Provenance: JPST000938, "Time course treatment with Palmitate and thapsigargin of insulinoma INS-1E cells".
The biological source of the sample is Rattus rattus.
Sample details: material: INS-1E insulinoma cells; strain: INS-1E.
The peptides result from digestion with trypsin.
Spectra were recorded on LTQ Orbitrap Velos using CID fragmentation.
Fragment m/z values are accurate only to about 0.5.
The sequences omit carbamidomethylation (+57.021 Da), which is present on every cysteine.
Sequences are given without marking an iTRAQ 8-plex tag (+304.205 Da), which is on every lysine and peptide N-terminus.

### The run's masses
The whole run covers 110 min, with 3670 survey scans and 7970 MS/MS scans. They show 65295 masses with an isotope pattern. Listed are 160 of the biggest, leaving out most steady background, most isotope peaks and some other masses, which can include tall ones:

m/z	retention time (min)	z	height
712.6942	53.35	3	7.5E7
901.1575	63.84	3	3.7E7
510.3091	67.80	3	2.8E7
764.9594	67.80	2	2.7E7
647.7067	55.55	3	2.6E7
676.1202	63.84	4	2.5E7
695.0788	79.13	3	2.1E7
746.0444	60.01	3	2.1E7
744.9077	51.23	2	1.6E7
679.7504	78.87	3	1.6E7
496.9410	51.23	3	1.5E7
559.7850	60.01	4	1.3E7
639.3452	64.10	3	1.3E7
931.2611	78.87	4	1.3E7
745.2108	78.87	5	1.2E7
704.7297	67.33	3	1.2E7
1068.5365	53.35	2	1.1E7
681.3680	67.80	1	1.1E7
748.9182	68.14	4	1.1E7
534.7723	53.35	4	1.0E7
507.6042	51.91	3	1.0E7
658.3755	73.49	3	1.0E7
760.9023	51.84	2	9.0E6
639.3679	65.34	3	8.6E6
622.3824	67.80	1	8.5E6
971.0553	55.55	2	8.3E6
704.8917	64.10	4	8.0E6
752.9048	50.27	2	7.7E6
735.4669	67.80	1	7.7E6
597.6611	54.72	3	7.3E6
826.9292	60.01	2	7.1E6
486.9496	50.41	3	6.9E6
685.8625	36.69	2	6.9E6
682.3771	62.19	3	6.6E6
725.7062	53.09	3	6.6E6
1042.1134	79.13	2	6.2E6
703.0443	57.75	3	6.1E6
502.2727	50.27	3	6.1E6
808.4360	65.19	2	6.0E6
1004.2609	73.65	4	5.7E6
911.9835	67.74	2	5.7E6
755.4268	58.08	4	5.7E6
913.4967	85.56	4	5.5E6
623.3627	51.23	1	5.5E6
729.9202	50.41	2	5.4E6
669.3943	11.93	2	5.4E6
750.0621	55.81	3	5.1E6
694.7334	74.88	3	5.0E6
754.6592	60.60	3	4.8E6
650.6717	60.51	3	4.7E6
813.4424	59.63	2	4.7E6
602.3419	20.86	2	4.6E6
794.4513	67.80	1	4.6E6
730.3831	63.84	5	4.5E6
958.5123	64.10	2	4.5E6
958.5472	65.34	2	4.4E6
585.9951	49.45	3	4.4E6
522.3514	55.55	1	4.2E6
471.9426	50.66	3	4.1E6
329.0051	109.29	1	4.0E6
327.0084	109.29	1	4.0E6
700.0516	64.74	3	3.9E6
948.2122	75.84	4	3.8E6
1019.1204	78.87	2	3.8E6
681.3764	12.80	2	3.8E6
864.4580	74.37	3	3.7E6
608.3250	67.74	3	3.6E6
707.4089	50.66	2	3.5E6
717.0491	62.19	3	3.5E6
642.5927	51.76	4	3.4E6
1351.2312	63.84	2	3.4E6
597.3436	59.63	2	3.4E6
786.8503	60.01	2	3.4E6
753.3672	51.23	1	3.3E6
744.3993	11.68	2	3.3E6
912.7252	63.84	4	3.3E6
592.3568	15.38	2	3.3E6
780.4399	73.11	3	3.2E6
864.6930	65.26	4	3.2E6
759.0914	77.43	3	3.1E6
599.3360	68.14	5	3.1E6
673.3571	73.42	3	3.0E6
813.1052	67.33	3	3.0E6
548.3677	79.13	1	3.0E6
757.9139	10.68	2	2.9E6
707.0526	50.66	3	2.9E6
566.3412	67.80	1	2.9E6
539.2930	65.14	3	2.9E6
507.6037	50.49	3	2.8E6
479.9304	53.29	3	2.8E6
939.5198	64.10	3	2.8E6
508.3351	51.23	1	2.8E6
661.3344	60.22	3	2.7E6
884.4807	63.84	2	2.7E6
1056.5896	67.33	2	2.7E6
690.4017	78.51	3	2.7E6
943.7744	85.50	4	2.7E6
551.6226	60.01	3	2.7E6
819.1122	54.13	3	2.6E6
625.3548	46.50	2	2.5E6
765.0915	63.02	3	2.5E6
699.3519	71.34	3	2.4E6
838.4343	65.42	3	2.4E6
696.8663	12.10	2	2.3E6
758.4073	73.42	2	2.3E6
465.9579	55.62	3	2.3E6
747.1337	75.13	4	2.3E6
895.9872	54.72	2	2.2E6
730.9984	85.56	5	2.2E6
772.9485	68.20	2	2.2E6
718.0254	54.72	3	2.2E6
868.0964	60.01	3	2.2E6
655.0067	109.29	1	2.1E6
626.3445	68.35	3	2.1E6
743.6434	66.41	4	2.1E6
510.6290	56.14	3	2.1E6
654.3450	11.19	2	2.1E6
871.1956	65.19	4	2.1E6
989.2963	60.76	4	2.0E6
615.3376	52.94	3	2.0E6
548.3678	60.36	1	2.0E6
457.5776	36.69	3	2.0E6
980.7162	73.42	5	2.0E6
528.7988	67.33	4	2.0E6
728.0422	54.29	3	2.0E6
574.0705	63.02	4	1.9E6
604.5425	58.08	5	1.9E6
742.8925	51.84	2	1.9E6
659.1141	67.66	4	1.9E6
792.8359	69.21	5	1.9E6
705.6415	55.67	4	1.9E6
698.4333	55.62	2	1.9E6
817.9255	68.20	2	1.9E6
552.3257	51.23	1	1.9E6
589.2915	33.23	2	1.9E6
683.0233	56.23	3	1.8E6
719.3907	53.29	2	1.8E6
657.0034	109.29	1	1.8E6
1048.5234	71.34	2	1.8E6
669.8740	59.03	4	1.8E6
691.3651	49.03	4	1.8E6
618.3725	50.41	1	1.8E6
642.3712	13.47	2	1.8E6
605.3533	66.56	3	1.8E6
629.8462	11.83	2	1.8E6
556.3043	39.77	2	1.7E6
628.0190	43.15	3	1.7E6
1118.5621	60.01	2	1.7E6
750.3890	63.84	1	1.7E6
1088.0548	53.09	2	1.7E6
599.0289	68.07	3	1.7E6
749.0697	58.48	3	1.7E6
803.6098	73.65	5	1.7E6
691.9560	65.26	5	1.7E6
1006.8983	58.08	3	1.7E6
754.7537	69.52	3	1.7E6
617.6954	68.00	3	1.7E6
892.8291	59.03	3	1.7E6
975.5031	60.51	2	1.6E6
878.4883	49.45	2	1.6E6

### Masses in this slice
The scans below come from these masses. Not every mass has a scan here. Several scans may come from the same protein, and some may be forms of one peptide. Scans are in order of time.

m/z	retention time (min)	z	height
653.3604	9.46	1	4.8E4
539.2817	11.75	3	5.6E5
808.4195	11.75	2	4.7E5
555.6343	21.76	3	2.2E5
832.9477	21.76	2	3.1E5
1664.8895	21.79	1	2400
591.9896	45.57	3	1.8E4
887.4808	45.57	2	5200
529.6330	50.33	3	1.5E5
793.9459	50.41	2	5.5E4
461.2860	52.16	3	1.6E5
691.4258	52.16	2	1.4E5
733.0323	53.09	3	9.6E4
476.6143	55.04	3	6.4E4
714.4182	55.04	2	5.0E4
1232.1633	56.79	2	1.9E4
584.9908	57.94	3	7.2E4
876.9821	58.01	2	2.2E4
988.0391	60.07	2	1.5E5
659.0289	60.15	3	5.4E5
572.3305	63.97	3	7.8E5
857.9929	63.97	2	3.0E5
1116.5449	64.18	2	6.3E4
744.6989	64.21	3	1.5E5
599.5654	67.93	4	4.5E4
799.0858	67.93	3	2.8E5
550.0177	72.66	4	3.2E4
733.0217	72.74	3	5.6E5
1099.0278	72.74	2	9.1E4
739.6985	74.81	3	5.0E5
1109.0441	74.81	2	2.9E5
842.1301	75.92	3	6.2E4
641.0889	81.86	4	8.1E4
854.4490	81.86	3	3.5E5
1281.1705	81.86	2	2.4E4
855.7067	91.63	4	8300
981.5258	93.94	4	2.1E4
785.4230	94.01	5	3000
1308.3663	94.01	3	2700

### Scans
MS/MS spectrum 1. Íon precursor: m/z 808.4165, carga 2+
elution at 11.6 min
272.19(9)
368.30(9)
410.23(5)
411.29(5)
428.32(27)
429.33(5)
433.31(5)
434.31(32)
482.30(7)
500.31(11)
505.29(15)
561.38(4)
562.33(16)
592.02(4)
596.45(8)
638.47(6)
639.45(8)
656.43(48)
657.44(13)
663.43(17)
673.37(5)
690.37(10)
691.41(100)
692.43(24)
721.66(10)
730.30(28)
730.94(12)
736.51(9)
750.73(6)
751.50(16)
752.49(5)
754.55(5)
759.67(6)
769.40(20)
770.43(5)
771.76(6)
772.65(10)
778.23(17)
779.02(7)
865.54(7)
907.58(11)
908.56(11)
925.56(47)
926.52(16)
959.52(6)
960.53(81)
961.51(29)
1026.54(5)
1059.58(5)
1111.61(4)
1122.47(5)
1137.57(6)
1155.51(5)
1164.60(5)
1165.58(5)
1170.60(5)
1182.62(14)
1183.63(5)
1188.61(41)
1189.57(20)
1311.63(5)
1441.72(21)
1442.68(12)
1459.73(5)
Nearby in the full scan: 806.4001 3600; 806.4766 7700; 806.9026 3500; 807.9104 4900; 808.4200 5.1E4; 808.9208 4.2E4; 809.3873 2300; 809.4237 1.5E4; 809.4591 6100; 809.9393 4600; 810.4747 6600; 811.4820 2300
Peak annotations: 410.23 y3-18, 428.32 y3, 429.33 y3 isotope, 434.31 b1, 505.29 b2, 562.33 b3, 592.02 y11^2+, 638.47 y5-18, 639.45 y5-17, 656.43 y5, 657.44 y5 isotope, 663.43 a4, 673.37 b4-18, 691.41 b4, 692.43 b4 isotope, 721.66 b11^2+, 754.55 y6-17, 907.58 y8-18, 908.56 y8-17, 925.56 y8, 926.52 y8 isotope, 960.53 b7, 961.51 b7 isotope, 1059.58 b8, 1111.61 y10, 1164.60 y11-18, 1165.58 y11-17, 1170.60 b9-18, 1182.62 y11, 1183.63 y11 isotope, 1188.61 b9, 1189.57 b9 isotope, 1441.72 b11, 1442.68 b11 isotope
Peptide: EAGEPGDVEPRR
Est. probability: 99%
Alternative assignments: none close

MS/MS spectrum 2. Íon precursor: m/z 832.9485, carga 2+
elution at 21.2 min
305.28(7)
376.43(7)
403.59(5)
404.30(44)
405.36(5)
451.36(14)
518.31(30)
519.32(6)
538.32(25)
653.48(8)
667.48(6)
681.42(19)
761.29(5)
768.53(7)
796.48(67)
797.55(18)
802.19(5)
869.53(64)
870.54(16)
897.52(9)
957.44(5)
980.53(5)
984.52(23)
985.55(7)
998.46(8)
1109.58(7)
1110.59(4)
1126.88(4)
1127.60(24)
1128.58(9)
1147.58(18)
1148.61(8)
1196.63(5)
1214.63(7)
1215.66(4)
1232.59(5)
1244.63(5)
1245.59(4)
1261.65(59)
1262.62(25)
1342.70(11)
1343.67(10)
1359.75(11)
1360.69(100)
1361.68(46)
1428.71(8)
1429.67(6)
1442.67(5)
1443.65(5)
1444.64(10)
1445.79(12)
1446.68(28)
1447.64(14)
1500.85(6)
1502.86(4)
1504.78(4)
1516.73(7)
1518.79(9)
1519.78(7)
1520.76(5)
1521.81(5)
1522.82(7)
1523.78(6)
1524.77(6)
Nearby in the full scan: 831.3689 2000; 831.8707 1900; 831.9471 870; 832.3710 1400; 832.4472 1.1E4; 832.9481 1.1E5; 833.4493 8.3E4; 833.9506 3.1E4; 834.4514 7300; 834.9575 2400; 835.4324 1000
Peak annotations: 404.30 b1, 405.36 b1 isotope, 451.36 y1, 518.31 b2, 519.32 b2 isotope, 538.32 y2, 653.48 a3, 667.48 y3, 681.42 b3, 796.48 b4, 797.55 b4 isotope, 869.53 y5, 870.54 y5 isotope, 897.52 b5, 980.53 b6-18, 984.52 y6, 985.55 y6 isotope, 998.46 b6, 1109.58 b7-18, 1127.60 b7, 1128.58 b7 isotope, 1147.58 y7, 1148.61 y7 isotope, 1196.63 b8-18, 1214.63 b8, 1215.66 b8 isotope, 1244.63 y8-17, 1245.59 y8-17 isotope, 1261.65 y8, 1262.62 y8 isotope
Peptide: VNYDTTESK
Est. probability: 99%
Alternative assignments: none close

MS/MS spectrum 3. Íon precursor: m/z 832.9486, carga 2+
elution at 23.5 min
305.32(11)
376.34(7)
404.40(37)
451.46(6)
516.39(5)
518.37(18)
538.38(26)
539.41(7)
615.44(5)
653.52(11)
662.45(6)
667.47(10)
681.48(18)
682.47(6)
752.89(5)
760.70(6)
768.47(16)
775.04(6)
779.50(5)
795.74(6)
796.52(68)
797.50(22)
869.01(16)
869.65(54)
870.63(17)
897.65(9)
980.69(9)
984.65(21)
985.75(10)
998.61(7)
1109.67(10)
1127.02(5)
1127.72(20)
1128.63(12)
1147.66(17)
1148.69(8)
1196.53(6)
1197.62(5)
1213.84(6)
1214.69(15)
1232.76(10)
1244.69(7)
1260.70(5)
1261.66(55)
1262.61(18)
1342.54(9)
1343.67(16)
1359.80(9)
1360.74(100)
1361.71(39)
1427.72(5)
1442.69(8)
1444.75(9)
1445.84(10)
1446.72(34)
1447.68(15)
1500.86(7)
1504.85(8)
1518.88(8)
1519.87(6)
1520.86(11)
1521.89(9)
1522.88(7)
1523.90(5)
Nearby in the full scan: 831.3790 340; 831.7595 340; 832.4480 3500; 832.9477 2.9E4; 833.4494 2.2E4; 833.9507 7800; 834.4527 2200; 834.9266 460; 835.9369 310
Same precursor as scan 2, but 2 min later. Recurring here: that scan's b8, y1, y2, y3, y5, y6, y7 and y8.
Peak annotations: 376.34 a1, 404.40 b1, 451.46 y1, 518.37 b2, 538.38 y2, 539.41 y2 isotope, 653.52 a3, 667.47 y3, 681.48 b3, 682.47 b3 isotope, 768.47 y4, 779.50 b4-17, 796.52 b4, 797.50 b4 isotope, 869.65 y5, 870.63 y5 isotope, 897.65 b5, 984.65 y6, 985.75 y6 isotope, 998.61 b6, 1109.67 b7-18, 1127.72 b7, 1128.63 b7 isotope, 1147.66 y7, 1148.69 y7 isotope, 1196.53 b8-18, 1214.69 b8, 1244.69 y8-17, 1261.66 y8, 1262.61 y8 isotope
Peptide: VNYDTTESK
Est. probability: 99%
Alternative assignments: none close

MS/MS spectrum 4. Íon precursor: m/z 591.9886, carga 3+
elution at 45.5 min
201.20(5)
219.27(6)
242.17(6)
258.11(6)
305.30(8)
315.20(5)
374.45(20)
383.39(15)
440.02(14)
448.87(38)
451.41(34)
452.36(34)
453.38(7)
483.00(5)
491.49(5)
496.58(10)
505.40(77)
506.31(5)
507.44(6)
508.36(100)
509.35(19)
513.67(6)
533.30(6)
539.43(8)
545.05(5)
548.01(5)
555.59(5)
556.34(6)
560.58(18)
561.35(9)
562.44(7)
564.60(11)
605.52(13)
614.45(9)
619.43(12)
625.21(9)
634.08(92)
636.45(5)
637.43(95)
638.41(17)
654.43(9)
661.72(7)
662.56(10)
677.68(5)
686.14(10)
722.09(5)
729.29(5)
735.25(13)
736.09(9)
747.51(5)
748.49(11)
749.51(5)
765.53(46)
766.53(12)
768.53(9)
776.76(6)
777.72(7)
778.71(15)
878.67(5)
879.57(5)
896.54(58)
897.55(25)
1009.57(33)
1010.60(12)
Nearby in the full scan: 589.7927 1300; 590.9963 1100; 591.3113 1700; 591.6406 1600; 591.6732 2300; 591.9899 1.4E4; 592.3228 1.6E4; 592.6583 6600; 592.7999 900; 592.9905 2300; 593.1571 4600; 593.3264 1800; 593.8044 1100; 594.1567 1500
Peak annotations: 383.39 y4^2+, 440.02 y5^2+ or b5-18^2+, 448.87 b5^2+, 451.41 y1, 452.36 b1, 453.38 b1 isotope, 496.58 b6-18^2+, 505.40 b6^2+, 508.36 y2, 509.35 y2 isotope, 539.43 b2, 619.43 y3-18, 634.08 b8^2+, 636.45 b3-18, 637.43 y3, 638.41 y3 isotope, 654.43 b3, 662.56 b9^2+, 747.51 y4-18, 748.49 y4-17, 749.51 y4-17 isotope, 765.53 y4, 766.53 y4 isotope, 768.53 b4, 878.67 y5, 896.54 b5, 897.55 b5 isotope, 1009.57 b6, 1010.60 b6 isotope
Peptide: FSDNQLQEGK
Est. probability: 99%
Alternative assignments: none close

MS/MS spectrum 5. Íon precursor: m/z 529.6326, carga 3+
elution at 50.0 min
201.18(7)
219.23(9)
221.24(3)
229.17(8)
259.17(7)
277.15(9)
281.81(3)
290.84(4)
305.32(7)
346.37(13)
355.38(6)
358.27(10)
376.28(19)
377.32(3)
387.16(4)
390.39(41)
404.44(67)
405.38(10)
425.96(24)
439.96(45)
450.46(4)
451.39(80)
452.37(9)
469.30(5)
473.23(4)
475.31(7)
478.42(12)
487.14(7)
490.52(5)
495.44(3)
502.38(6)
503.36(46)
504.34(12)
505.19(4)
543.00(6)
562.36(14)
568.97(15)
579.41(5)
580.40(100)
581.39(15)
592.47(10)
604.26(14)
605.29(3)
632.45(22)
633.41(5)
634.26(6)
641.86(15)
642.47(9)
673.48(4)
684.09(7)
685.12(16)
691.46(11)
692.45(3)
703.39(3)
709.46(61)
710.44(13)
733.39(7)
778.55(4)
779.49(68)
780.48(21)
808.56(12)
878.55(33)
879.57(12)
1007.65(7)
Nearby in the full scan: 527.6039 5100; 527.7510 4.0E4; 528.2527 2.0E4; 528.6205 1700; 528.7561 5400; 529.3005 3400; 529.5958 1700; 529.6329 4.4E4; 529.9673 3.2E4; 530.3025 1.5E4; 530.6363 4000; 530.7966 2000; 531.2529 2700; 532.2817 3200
Peak annotations: 290.84 y2^2+, 355.38 y3^2+, 376.28 a1, 390.39 b4^2+, 404.44 b1, 405.38 b1 isotope, 439.96 b5^2+, 451.39 y1, 452.37 y1 isotope, 469.30 y5-18^2+, 475.31 a2, 478.42 y5^2+, 495.44 b6-18^2+, 503.36 b2, 543.00 y6^2+, 562.36 y2-18, 568.97 b7^2+, 580.40 y2, 581.39 y2 isotope, 592.47 y7^2+, 632.45 b3, 633.41 b3 isotope, 691.46 y3-18, 709.46 y3, 710.44 y3 isotope, 779.49 b4, 780.48 b4 isotope, 808.56 y4, 878.55 b5, 879.57 b5 isotope, 1007.65 b6
Peptide: VVEM(+15.99)VEEK
Est. probability: 99%
Alternative assignments: none close

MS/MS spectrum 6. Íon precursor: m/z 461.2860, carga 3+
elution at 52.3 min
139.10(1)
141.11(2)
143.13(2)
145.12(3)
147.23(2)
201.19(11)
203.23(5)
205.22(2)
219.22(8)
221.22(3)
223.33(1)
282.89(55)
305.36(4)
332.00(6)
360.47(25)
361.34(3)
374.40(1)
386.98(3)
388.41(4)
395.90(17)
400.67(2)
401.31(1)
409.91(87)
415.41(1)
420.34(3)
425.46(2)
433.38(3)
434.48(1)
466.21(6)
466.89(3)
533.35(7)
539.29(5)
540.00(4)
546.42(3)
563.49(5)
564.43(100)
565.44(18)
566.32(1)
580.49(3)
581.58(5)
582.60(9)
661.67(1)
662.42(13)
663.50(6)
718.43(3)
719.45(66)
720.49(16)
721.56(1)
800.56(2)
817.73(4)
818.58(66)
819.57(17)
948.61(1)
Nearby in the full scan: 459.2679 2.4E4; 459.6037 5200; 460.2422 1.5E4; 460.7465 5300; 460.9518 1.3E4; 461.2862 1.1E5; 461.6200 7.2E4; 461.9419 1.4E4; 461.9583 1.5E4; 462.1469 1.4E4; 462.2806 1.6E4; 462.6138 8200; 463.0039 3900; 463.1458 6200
Peak annotations: 282.89 y2^2+, 360.47 b4^2+, 409.91 b5^2+, 420.34 b1, 433.38 y1-18, 434.48 y1-18 isotope, 466.21 b6^2+, 533.35 b2, 546.42 y2-18, 564.43 y2, 565.44 y2 isotope, 662.42 b3, 719.45 b4, 818.58 b5, 819.57 b5 isotope
Peptide: DIEGVIK
Est. probability: 99%
Alternative assignments: none close

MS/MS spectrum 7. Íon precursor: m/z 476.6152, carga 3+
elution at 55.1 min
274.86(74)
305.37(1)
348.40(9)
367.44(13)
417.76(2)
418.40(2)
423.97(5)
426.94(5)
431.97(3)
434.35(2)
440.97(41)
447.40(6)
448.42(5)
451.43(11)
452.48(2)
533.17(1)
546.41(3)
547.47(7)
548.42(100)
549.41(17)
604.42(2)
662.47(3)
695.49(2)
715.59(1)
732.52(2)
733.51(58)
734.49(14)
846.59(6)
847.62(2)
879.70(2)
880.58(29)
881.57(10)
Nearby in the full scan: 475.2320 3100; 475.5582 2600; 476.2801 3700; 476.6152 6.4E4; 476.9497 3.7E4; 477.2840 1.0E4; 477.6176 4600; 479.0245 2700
Peak annotations: 274.86 y2^2+, 348.40 y3^2+, 367.44 b4^2+, 431.97 b5-18^2+, 434.35 b1, 440.97 b5^2+, 451.43 y1, 452.48 y1 isotope, 547.47 b2, 548.42 y2, 549.41 y2 isotope, 662.47 b3, 695.49 y3, 733.51 b4, 734.49 b4 isotope, 880.58 b5
Peptide: ELDAFPK
Est. probability: 99%
Alternative assignments: none close

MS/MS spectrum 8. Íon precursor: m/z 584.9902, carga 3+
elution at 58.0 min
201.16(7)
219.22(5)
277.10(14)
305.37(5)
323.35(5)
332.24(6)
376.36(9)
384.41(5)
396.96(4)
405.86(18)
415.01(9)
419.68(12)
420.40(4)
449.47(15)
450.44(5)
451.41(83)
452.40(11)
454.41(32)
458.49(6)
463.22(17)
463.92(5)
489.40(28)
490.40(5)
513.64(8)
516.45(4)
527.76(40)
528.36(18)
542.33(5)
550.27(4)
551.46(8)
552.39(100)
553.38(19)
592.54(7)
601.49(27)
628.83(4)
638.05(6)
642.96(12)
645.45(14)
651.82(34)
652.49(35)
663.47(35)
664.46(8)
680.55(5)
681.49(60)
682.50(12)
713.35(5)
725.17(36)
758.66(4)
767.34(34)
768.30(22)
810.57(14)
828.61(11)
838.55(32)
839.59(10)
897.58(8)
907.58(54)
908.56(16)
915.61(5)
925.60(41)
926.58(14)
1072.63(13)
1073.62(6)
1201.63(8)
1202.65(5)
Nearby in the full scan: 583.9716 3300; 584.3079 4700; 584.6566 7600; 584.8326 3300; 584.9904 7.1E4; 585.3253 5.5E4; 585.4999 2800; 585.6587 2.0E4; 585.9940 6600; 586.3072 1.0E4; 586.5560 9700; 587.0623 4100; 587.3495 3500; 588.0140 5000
Peak annotations: 376.36 b1, 415.01 y4^2+, 419.68 b5^2+, 449.47 y5-18^2+, 451.41 y1, 452.40 y1 isotope, 454.41 b6-18^2+, 458.49 y5^2+, 463.22 b6^2+, 489.40 b2, 490.40 b2 isotope, 542.33 y7-18^2+, 551.46 y7^2+, 552.39 y2, 553.38 y2 isotope, 592.54 b8-18^2+, 601.49 b8^2+, 642.96 b9-18^2+, 651.82 b9^2+, 652.49 b3, 663.47 y3-18, 680.55 y9-18^2+, 681.49 y3, 682.50 y3 isotope, 810.57 y4-18, 828.61 y4, 838.55 b5, 839.59 b5 isotope, 897.58 y5-18 or a6, 907.58 b6-18, 908.56 b6-18 isotope, 915.61 y5, 925.60 b6, 926.58 b6 isotope, 1072.63 b7, 1073.62 b7 isotope, 1201.63 b8, 1202.65 b8 isotope
Peptide: ALYDASFETK
Est. probability: 99%
Alternative assignments: none close

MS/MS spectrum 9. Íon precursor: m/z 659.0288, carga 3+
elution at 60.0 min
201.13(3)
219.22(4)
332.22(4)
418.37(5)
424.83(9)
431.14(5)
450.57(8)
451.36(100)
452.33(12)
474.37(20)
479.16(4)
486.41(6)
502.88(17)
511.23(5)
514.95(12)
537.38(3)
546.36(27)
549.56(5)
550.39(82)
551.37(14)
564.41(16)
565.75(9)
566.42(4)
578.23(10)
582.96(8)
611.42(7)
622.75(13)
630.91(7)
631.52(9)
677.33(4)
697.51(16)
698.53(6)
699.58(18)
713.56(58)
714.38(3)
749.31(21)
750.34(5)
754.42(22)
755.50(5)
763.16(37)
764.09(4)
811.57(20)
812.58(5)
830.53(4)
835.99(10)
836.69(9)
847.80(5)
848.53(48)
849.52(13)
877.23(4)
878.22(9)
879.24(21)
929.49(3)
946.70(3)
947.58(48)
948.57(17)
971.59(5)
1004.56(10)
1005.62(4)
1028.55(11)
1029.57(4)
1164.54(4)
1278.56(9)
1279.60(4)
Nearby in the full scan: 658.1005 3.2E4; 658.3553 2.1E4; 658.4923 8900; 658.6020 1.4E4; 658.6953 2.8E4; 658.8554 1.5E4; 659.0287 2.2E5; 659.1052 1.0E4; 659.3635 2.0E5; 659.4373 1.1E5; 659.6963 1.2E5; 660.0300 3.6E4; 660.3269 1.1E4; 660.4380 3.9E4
Peak annotations: 424.83 b5^2+, 451.36 y1, 452.33 y1 isotope, 474.37 b6^2+, 486.41 y6^2+, 502.88 b7^2+, 514.95 y7^2+, 550.39 y2, 551.37 y2 isotope, 564.41 y8^2+, 582.96 b8^2+, 611.42 b9^2+, 630.91 b10-18^2+, 697.51 y3, 698.53 y3 isotope, 713.56 b11^2+, 749.31 b4, 750.34 b4 isotope, 754.42 y4, 755.50 y4 isotope, 763.16 b12^2+, 811.57 y5, 812.58 y5 isotope, 830.53 b5-18, 848.53 b5, 849.52 b5 isotope, 929.49 b6-18, 947.58 b6, 948.57 b6 isotope, 971.59 y6, 1004.56 b7, 1005.62 b7 isotope, 1028.55 y7, 1029.57 y7 isotope, 1164.54 b8, 1278.56 b10, 1279.60 b10 isotope
Peptide: SEDIVVGCGGFVK
Est. probability: 99%
Alternative assignments: none close

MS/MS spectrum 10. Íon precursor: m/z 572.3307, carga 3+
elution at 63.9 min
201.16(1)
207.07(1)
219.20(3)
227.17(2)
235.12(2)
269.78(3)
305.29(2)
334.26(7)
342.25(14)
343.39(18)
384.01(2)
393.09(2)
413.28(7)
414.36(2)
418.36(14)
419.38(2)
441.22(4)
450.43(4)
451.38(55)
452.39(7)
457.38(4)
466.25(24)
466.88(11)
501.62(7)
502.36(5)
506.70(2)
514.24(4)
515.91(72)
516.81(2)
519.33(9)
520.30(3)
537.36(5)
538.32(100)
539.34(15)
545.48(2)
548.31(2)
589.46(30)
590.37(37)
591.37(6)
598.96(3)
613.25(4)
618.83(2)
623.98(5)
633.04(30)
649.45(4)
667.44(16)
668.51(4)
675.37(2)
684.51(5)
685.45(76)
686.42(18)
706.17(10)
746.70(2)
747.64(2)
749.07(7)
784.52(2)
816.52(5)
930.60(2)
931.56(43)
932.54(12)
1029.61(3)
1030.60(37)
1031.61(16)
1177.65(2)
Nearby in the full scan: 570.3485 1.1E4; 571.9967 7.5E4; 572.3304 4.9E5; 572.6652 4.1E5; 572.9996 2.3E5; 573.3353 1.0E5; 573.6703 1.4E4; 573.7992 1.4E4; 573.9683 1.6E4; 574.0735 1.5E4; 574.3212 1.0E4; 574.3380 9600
Peak annotations: 269.78 y2^2+, 343.39 y3^2+, 418.36 b1, 419.38 b1 isotope, 450.43 y5^2+, 451.38 y1, 452.39 y1 isotope, 457.38 b6-18^2+, 466.25 b6^2+, 515.91 b7^2+, 519.33 b2, 538.32 y2, 539.34 y2 isotope, 589.46 b8^2+, 590.37 b3, 591.37 b3 isotope, 598.96 y8^2+, 623.98 b9-18^2+, 633.04 b9^2+, 649.45 y9^2+, 667.44 y3-18, 685.45 y3, 686.42 y3 isotope, 784.52 y4, 816.52 b5, 931.56 b6, 932.54 b6 isotope, 1030.60 b7, 1031.61 b7 isotope, 1177.65 b8
Peptide: LTAPEDVFSK
Est. probability: 99%
Alternative assignments: none close

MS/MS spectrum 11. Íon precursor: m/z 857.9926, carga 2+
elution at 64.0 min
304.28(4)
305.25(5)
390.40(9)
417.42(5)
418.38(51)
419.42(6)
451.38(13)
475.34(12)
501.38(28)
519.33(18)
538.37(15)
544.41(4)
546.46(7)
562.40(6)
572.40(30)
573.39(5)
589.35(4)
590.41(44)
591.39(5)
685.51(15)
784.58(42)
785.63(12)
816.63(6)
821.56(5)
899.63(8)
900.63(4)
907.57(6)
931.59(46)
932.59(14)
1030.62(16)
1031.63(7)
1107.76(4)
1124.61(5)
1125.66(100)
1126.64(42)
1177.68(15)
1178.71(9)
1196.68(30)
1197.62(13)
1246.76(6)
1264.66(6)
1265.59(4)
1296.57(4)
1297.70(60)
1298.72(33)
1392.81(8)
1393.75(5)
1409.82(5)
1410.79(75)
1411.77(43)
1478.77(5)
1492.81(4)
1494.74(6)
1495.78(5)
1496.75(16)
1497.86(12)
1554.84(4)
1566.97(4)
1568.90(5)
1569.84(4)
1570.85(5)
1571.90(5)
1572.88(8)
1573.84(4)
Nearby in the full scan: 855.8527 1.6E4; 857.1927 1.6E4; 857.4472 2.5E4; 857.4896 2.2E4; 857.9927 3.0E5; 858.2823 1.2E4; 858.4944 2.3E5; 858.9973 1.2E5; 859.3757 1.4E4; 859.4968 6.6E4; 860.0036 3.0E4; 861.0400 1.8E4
The same neutral mass as scan 10, at another charge and at about the same time. Shared peaks include scan 10's b5, b6, b7, b8, y1, y2, y3 and y4.
Peak annotations: 390.40 a1, 418.38 b1, 419.42 b1 isotope, 451.38 y1, 501.38 b2-18, 519.33 b2, 538.37 y2, 562.40 a3, 572.40 b3-18, 590.41 b3, 591.39 b3 isotope, 685.51 y3, 784.58 y4, 785.63 y4 isotope, 816.63 b5, 899.63 y5, 900.63 y5 isotope, 931.59 b6, 932.59 b6 isotope, 1030.62 b7, 1031.63 b7 isotope, 1107.76 y7-18, 1125.66 y7, 1126.64 y7 isotope, 1177.68 b8, 1196.68 y8, 1197.62 y8 isotope, 1246.76 b9-18, 1264.66 b9, 1265.59 b9 isotope, 1297.70 y9, 1298.72 y9 isotope
Peptide: LTAPEDVFSK
Est. probability: 99%
Alternative assignments: none close

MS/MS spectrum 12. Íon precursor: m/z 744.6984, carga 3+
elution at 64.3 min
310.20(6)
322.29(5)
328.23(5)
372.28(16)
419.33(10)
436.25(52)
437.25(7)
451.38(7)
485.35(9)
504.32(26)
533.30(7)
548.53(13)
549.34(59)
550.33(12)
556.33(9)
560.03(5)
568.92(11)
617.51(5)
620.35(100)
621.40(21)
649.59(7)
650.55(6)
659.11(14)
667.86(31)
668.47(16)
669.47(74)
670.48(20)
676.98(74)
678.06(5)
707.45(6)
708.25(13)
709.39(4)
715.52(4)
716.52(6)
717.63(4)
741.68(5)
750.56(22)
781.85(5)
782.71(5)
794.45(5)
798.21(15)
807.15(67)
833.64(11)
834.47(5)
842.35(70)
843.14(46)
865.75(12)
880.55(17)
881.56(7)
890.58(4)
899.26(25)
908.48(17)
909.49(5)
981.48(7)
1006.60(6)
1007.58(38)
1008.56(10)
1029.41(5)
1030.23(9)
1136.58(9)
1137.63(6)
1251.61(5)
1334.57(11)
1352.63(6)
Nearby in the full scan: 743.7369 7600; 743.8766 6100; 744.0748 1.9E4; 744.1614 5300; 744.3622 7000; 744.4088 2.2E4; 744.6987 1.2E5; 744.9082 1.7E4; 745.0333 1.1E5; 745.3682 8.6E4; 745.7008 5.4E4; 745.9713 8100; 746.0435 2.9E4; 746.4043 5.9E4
Peak annotations: 322.29 y2, 419.33 b1, 436.25 y3, 437.25 y3 isotope, 504.32 b7^2+, 533.30 b2, 549.34 y4, 550.33 y4 isotope, 568.92 b8^2+, 617.51 b9-18^2+, 620.35 y5 or b3, 667.86 b10-18^2+, 676.98 b10^2+, 707.45 b4, 715.52 y6-18, 716.52 y6-17, 750.56 b11^2+, 794.45 b5, 798.21 b12-18^2+ or y14-18^2+, 807.15 y14^2+ or b12^2+, 833.64 b13-18^2+, 842.35 b13^2+, 880.55 y7, 881.56 y7 isotope, 899.26 b14^2+, 908.48 b6, 909.49 b6 isotope, 981.48 y8, 1007.58 b7, 1008.56 b7 isotope, 1136.58 b8, 1137.63 b8 isotope, 1251.61 b9, 1334.57 b10-18, 1352.63 b10
Peptide: NNSSSNVEDTFIALNM(+15.99)R
Est. probability: 99%
Alternative assignments: none close

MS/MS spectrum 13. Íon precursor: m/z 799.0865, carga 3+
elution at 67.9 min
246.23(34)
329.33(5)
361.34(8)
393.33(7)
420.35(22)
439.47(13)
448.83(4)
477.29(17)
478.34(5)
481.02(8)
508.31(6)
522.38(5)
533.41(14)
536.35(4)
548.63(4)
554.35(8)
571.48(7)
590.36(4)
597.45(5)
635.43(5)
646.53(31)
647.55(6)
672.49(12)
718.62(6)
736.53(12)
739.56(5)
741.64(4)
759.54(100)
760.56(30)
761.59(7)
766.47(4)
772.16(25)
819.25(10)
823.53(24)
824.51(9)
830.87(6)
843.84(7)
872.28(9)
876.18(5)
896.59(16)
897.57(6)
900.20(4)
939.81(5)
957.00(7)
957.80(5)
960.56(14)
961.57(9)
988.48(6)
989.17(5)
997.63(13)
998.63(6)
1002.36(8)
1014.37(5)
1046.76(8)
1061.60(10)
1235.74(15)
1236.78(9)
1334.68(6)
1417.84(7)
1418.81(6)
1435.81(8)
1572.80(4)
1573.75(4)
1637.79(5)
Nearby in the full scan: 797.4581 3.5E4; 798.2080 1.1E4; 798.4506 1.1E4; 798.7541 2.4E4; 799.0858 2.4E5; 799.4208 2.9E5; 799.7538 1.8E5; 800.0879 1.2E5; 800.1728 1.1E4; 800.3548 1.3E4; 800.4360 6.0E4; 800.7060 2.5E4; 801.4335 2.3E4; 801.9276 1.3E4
Peak annotations: 393.33 y3, 420.35 b1, 533.41 b2, 635.43 y5, 646.53 b3, 647.55 b3 isotope, 736.53 y6, 741.64 b4-18, 759.54 b4, 760.56 b4 isotope, 819.25 y14^2+, 823.53 y7, 824.51 y7 isotope, 872.28 b13-18^2+, 960.56 y8, 961.57 y8 isotope, 988.48 y17^2+, 1002.36 b15^2+, 1061.60 y9, 1235.74 b8, 1236.78 b8 isotope, 1417.84 b10-18, 1418.81 b10-18 isotope, 1435.81 b10
Peptide: DIILPTYDVTHSTLEAM(+15.99)R
Est. probability: 99%
Alternative assignments: none close

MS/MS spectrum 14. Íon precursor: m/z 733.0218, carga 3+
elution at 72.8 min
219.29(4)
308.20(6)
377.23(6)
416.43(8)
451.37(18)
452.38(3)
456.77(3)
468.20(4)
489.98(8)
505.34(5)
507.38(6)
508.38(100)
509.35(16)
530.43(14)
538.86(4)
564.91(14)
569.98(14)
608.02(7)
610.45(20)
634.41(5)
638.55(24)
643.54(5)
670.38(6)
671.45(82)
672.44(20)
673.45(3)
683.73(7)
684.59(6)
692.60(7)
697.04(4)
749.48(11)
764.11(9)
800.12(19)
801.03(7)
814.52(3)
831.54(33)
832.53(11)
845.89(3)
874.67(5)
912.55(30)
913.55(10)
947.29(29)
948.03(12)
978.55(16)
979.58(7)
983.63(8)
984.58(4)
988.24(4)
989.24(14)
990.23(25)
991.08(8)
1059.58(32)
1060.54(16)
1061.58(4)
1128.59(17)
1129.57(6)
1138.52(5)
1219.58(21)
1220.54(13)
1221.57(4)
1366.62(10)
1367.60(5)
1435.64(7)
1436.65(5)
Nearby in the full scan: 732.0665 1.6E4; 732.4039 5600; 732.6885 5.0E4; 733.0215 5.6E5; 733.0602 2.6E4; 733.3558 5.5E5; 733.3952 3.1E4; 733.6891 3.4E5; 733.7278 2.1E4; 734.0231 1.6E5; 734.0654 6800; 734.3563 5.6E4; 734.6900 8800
Peak annotations: 416.43 y4^2+, 451.37 y1, 452.38 y1 isotope, 489.98 y5^2+, 505.34 b2, 508.38 y2, 509.35 y2 isotope, 530.43 b6^2+, 569.98 y6^2+, 610.45 b7^2+, 634.41 b3, 643.54 y7^2+, 671.45 y3, 672.44 y3 isotope, 749.48 b4, 764.11 b9^2+, 814.52 y4-17, 831.54 y4, 832.53 y4 isotope, 912.55 b5, 913.55 b5 isotope, 978.55 y5, 979.58 y5 isotope, 1059.58 b6, 1060.54 b6 isotope, 1138.52 y6, 1219.58 b7, 1220.54 b7 isotope, 1366.62 b8, 1367.60 b8 isotope
Peptide: TVEDYFCFCYGK
Est. probability: 99%
Alternative assignments: none close

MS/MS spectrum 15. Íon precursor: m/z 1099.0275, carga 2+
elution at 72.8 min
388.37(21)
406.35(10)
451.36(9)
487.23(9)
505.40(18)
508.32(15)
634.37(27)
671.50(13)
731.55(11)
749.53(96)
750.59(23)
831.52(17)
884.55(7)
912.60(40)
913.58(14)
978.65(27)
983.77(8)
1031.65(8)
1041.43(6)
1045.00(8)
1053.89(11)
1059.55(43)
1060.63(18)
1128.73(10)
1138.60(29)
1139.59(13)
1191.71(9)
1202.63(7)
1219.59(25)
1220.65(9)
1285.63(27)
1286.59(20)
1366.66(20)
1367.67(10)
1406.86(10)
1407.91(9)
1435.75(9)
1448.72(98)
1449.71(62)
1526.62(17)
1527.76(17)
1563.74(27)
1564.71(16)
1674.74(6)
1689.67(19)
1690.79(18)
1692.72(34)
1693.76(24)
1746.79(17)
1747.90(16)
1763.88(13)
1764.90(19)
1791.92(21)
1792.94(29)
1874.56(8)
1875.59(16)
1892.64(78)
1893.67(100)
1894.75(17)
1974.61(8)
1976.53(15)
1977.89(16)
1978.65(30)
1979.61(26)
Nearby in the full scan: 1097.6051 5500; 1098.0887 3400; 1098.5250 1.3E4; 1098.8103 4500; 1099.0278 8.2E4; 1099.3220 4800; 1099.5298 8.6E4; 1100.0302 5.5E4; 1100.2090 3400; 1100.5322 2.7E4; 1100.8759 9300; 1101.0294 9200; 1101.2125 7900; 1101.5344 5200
The same neutral mass as scan 14, in a different charge state and at about the same time. The peaks in common include that scan's b7, b8, y1, y2, y3, y4, y5 and y6.
Peak annotations: 406.35 b1, 451.36 y1, 487.23 b2-18, 505.40 b2, 508.32 y2, 634.37 b3, 671.50 y3, 731.55 b4-18, 749.53 b4, 750.59 b4 isotope, 831.52 y4, 884.55 a5, 912.60 b5, 913.58 b5 isotope, 978.65 y5, 1041.43 b6-18, 1059.55 b6, 1060.63 b6 isotope, 1138.60 y6, 1139.59 y6 isotope, 1202.63 b7-17, 1219.59 b7, 1220.65 b7 isotope, 1285.63 y7, 1286.59 y7 isotope, 1366.66 b8, 1367.67 b8 isotope, 1448.72 y8, 1449.71 y8 isotope, 1526.62 b9, 1527.76 b9 isotope, 1563.74 y9, 1564.71 y9 isotope, 1674.74 y10-18, 1689.67 b10, 1690.79 b10 isotope, 1692.72 y10, 1693.76 y10 isotope, 1746.79 b11, 1747.90 b11 isotope, 1791.92 y11
Peptide: TVEDYFCFCYGK
Est. probability: 99%
Alternative assignments: none close

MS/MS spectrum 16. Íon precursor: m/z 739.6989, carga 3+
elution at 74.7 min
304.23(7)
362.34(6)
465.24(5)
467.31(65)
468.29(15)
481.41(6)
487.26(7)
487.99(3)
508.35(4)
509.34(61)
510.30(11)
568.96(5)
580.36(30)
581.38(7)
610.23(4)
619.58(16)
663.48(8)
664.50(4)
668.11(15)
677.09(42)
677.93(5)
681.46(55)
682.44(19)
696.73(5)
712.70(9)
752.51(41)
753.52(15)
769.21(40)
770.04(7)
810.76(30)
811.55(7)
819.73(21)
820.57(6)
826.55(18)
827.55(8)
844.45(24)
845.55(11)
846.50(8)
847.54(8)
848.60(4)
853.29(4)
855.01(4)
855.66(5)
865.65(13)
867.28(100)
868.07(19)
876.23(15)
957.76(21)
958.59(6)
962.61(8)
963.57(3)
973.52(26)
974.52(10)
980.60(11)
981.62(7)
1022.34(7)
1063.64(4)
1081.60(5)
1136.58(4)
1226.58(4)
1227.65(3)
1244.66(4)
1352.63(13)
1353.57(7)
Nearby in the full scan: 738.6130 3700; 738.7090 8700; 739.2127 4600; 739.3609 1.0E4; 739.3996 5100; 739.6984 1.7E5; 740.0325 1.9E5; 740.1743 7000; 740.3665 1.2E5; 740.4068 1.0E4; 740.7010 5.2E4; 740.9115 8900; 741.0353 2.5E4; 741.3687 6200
Peak annotations: 304.23 y2, 362.34 b1, 467.31 y3, 468.29 y3 isotope, 481.41 a2, 509.34 b2, 510.30 b2 isotope, 580.36 y4, 581.38 y4 isotope, 619.58 b8^2+, 663.48 b4, 668.11 b9-18^2+, 677.09 b9^2+, 681.46 y5, 682.44 y5 isotope, 752.51 y6, 753.52 y6 isotope, 769.21 b11^2+, 810.76 b12-18^2+, 819.73 b12^2+, 826.55 b5, 827.55 b5 isotope, 855.01 y14^2+, 865.65 y7, 867.28 b13-18^2+, 876.23 b13^2+, 957.76 b14^2+, 962.61 y8-18, 973.52 b6, 974.52 b6 isotope, 980.60 y8, 981.62 y8 isotope, 1063.64 y9-18, 1081.60 y9, 1136.58 b7, 1244.66 y10, 1352.63 b9, 1353.57 b9 isotope
Peptide: GFPGYM(+15.99)YTDLATIYER
Est. probability: 99%
Alternative assignments: none close

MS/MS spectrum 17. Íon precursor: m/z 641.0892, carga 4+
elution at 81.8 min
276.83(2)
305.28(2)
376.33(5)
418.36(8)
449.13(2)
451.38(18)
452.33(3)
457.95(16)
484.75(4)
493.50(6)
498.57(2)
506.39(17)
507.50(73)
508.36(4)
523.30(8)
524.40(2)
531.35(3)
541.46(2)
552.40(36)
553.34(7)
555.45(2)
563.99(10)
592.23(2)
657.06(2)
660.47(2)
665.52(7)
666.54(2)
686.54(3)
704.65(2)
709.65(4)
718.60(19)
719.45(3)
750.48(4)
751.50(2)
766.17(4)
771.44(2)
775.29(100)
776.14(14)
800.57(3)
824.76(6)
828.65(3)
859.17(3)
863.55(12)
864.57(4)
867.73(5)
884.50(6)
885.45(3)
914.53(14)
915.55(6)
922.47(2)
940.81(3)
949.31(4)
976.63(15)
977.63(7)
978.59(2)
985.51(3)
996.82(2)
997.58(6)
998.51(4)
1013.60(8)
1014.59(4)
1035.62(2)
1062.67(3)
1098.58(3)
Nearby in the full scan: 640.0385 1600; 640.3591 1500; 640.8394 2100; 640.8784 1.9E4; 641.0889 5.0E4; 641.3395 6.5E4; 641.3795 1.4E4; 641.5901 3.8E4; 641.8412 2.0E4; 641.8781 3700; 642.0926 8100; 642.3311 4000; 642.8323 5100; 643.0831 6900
Peak annotations: 276.83 y2^2+, 376.33 b1, 451.38 y1, 452.33 y1 isotope, 457.95 b5^2+, 506.39 b2-17, 507.50 b6^2+, 523.30 b2, 524.40 b2 isotope, 552.40 y2, 553.34 y2 isotope, 563.99 b7^2+, 665.52 y3, 666.54 y3 isotope, 686.54 b3, 718.60 y9^2+, 775.29 y10^2+, 800.57 b4, 828.65 y4, 914.53 b5, 915.55 b5 isotope, 1013.60 b6, 1014.59 b6 isotope
Peptide: AFYNNVLGEYEEYITK
Est. probability: 99%
Alternative assignments: none close

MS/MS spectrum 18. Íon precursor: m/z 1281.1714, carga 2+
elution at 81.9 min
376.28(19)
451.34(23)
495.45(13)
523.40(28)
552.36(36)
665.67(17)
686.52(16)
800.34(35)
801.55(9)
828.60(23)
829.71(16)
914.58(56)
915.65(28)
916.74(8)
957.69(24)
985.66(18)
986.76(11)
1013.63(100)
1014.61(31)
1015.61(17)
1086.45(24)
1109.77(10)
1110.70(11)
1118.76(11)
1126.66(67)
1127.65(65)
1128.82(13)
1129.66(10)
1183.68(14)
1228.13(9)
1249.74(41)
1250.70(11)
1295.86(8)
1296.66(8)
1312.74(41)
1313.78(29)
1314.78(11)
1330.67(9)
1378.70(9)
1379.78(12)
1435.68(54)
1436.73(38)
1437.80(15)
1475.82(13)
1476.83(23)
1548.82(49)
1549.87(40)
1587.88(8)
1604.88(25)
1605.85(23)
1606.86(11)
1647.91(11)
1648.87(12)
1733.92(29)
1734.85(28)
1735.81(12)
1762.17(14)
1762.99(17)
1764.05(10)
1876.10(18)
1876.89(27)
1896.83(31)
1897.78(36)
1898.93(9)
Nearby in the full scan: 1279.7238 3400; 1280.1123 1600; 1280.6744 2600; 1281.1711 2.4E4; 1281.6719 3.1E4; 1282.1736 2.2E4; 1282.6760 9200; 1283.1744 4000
The same neutral mass as scan 17, in a different charge state and at about the same time. Recurring here: that scan's b2, b3, b4, b5, b6, y1, y2 and y4.
Peak annotations: 376.28 b1, 451.34 y1, 495.45 a2, 523.40 b2, 552.36 y2, 686.52 b3, 800.34 b4, 828.60 y4, 829.71 y4 isotope, 914.58 b5, 915.65 b5 isotope, 957.69 y5, 985.66 a6, 1013.63 b6, 1014.61 b6 isotope, 1109.77 b7-17, 1126.66 b7, 1183.68 b8, 1249.74 y7, 1250.70 y7 isotope, 1312.74 b9, 1313.78 b9 isotope, 1378.70 y8, 1435.68 y9, 1436.73 y9 isotope, 1475.82 b10, 1548.82 y10, 1549.87 y10 isotope, 1587.88 b11-17, 1604.88 b11, 1605.85 b11 isotope, 1647.91 y11, 1648.87 y11 isotope, 1733.92 b12, 1734.85 b12 isotope, 1876.10 y13, 1896.83 b13, 1897.78 b13 isotope
Peptide: AFYNNVLGEYEEYITK
Est. probability: 99%
Alternative assignments: none close

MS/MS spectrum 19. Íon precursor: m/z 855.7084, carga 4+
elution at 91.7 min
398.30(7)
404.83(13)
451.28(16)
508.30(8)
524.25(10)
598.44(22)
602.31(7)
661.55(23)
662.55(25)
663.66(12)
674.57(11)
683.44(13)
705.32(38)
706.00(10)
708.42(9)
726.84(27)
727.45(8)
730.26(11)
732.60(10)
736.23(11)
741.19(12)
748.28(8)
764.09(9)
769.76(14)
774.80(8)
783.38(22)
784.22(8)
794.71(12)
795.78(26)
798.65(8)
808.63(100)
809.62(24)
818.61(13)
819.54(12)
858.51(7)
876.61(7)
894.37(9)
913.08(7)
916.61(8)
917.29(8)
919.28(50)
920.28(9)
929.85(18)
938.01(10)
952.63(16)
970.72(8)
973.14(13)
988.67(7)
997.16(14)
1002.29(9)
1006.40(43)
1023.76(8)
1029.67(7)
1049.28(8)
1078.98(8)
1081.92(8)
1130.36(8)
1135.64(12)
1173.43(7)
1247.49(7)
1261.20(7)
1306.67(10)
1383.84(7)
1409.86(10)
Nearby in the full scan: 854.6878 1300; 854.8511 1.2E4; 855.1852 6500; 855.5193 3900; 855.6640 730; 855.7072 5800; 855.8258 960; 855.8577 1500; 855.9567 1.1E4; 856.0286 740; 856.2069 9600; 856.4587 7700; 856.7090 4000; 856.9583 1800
Peak annotations: 404.83 y4^2+, 451.28 y1, 598.44 y2, 705.32 b4, 741.19 y10^2+, 783.38 b12-18^2+, 798.65 y11^2+, 808.63 y4, 809.62 y4 isotope, 818.61 b5, 913.08 b14^2+, 919.28 y13^2+, 970.72 b15^2+, 988.67 b7-18, 997.16 b16-18^2+, 1006.40 b16^2+ or b7, 1135.64 b8, 1306.67 b21^2+, 1383.84 b10, 1409.86 y9
Peptide: SLSLLSTETM(+15.99)SILQDAPACCLPLFK
Est. probability: 99%
Alternative assignments: none close

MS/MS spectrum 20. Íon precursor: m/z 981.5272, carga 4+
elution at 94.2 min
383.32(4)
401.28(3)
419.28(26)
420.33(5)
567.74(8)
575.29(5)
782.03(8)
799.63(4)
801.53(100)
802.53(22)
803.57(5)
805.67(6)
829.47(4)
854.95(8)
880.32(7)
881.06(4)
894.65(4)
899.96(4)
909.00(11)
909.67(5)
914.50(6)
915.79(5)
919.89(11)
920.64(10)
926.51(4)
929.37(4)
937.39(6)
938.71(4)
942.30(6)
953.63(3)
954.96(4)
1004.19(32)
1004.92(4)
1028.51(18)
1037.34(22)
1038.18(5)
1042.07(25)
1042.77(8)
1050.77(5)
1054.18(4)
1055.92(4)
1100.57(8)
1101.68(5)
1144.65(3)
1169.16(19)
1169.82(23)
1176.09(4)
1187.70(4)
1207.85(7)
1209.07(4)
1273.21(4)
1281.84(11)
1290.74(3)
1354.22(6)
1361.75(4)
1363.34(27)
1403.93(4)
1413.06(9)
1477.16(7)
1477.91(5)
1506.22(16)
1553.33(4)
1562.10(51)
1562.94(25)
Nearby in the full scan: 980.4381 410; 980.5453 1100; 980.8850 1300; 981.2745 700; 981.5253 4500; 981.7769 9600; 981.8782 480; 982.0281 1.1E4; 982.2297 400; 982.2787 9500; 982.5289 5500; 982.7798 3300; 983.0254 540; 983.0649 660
Peak annotations: 419.28 y3, 420.33 y3 isotope, 782.03 b9^2+, 801.53 y7, 802.53 y7 isotope, 914.50 y8, 919.89 b11^2+, 953.63 y9-18, 1037.34 b13^2+, 1100.57 y10, 1101.68 y10 isotope, 1207.85 b16^2+, 1273.21 y22^2+, 1562.10 b22^2+
Peptide: QAVKVPFALFESFPEDFYVEGLPEGVPFR
Est. probability: 90%
Alternative assignments: none close

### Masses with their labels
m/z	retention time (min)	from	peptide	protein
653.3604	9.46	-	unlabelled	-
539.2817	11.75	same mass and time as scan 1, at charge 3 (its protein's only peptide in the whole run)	EAGEPGDVEPRR	G3bp1 (rests on one peptide)
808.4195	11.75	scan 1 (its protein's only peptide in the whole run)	EAGEPGDVEPRR	G3bp1 (rests on one peptide)
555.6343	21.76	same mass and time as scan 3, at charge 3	VNYDTTESK	Snrnp70
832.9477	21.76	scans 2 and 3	VNYDTTESK	Snrnp70
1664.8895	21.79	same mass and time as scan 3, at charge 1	VNYDTTESK	Snrnp70
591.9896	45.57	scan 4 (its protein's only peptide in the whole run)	FSDNQLQEGK	Tagln2 (rests on one peptide)
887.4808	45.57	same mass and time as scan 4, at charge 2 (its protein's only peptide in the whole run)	FSDNQLQEGK	Tagln2 (rests on one peptide)
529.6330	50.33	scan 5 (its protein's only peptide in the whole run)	VVEM(+15.99)VEEK	Larp1 (rests on one peptide)
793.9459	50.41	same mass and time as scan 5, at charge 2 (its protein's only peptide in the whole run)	VVEM(+15.99)VEEK	Larp1 (rests on one peptide)
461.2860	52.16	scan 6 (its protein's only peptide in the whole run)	DIEGVIK	Uckl1 (rests on one peptide)
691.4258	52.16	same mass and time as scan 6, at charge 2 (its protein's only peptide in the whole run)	DIEGVIK	Uckl1 (rests on one peptide)
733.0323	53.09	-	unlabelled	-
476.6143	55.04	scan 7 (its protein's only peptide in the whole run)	ELDAFPK	Ergic2 (rests on one peptide)
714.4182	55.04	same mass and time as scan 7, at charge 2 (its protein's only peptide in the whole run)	ELDAFPK	Ergic2 (rests on one peptide)
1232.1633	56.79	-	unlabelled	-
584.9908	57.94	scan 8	ALYDASFETK	Dstn
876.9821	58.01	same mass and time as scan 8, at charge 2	ALYDASFETK	Dstn
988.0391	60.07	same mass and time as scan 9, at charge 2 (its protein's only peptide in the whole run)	SEDIVVGCGGFVK	Nomo1 (rests on one peptide)
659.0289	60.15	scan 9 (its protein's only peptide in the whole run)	SEDIVVGCGGFVK	Nomo1 (rests on one peptide)
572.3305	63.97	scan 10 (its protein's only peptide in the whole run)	LTAPEDVFSK	Nup205 (rests on one peptide)
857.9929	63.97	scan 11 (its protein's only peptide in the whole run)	LTAPEDVFSK	Nup205 (rests on one peptide)
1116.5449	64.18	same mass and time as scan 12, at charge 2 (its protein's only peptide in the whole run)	NNSSSNVEDTFIALNM(+15.99)R	Nup98 (rests on one peptide)
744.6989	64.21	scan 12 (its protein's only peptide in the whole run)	NNSSSNVEDTFIALNM(+15.99)R	Nup98 (rests on one peptide)
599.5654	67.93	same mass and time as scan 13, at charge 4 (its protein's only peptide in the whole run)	DIILPTYDVTHSTLEAM(+15.99)R	Poglut3 (rests on one peptide)
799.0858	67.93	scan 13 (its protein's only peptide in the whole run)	DIILPTYDVTHSTLEAM(+15.99)R	Poglut3 (rests on one peptide)
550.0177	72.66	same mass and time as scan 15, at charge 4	TVEDYFCFCYGK	Gtf2i
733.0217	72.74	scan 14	TVEDYFCFCYGK	Gtf2i
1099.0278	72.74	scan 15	TVEDYFCFCYGK	Gtf2i
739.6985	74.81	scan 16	GFPGYM(+15.99)YTDLATIYER	Atp6v1b2
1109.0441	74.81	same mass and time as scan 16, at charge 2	GFPGYM(+15.99)YTDLATIYER	Atp6v1b2
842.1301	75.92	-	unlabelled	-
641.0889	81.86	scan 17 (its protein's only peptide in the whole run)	AFYNNVLGEYEEYITK	Oat (rests on one peptide)
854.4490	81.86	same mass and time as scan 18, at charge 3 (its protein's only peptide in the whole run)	AFYNNVLGEYEEYITK	Oat (rests on one peptide)
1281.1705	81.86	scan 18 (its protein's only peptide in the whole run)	AFYNNVLGEYEEYITK	Oat (rests on one peptide)
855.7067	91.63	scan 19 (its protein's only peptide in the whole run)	SLSLLSTETM(+15.99)SILQDAPACCLPLFK	Marf1 (rests on one peptide)
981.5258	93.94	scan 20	QAVKVPFALFESFPEDFYVEGLPEGVPFR	Gtf2i
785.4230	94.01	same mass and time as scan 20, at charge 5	QAVKVPFALFESFPEDFYVEGLPEGVPFR	Gtf2i
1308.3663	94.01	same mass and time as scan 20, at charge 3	QAVKVPFALFESFPEDFYVEGLPEGVPFR	Gtf2i

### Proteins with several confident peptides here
- Scans 14, 15 and 20: 2 peptides of General transcription factor II-I (Gtf2i, Q5U2Y1, Rattus norvegicus). These scans cover residues 115-126 and 734-762 of its 979 residues.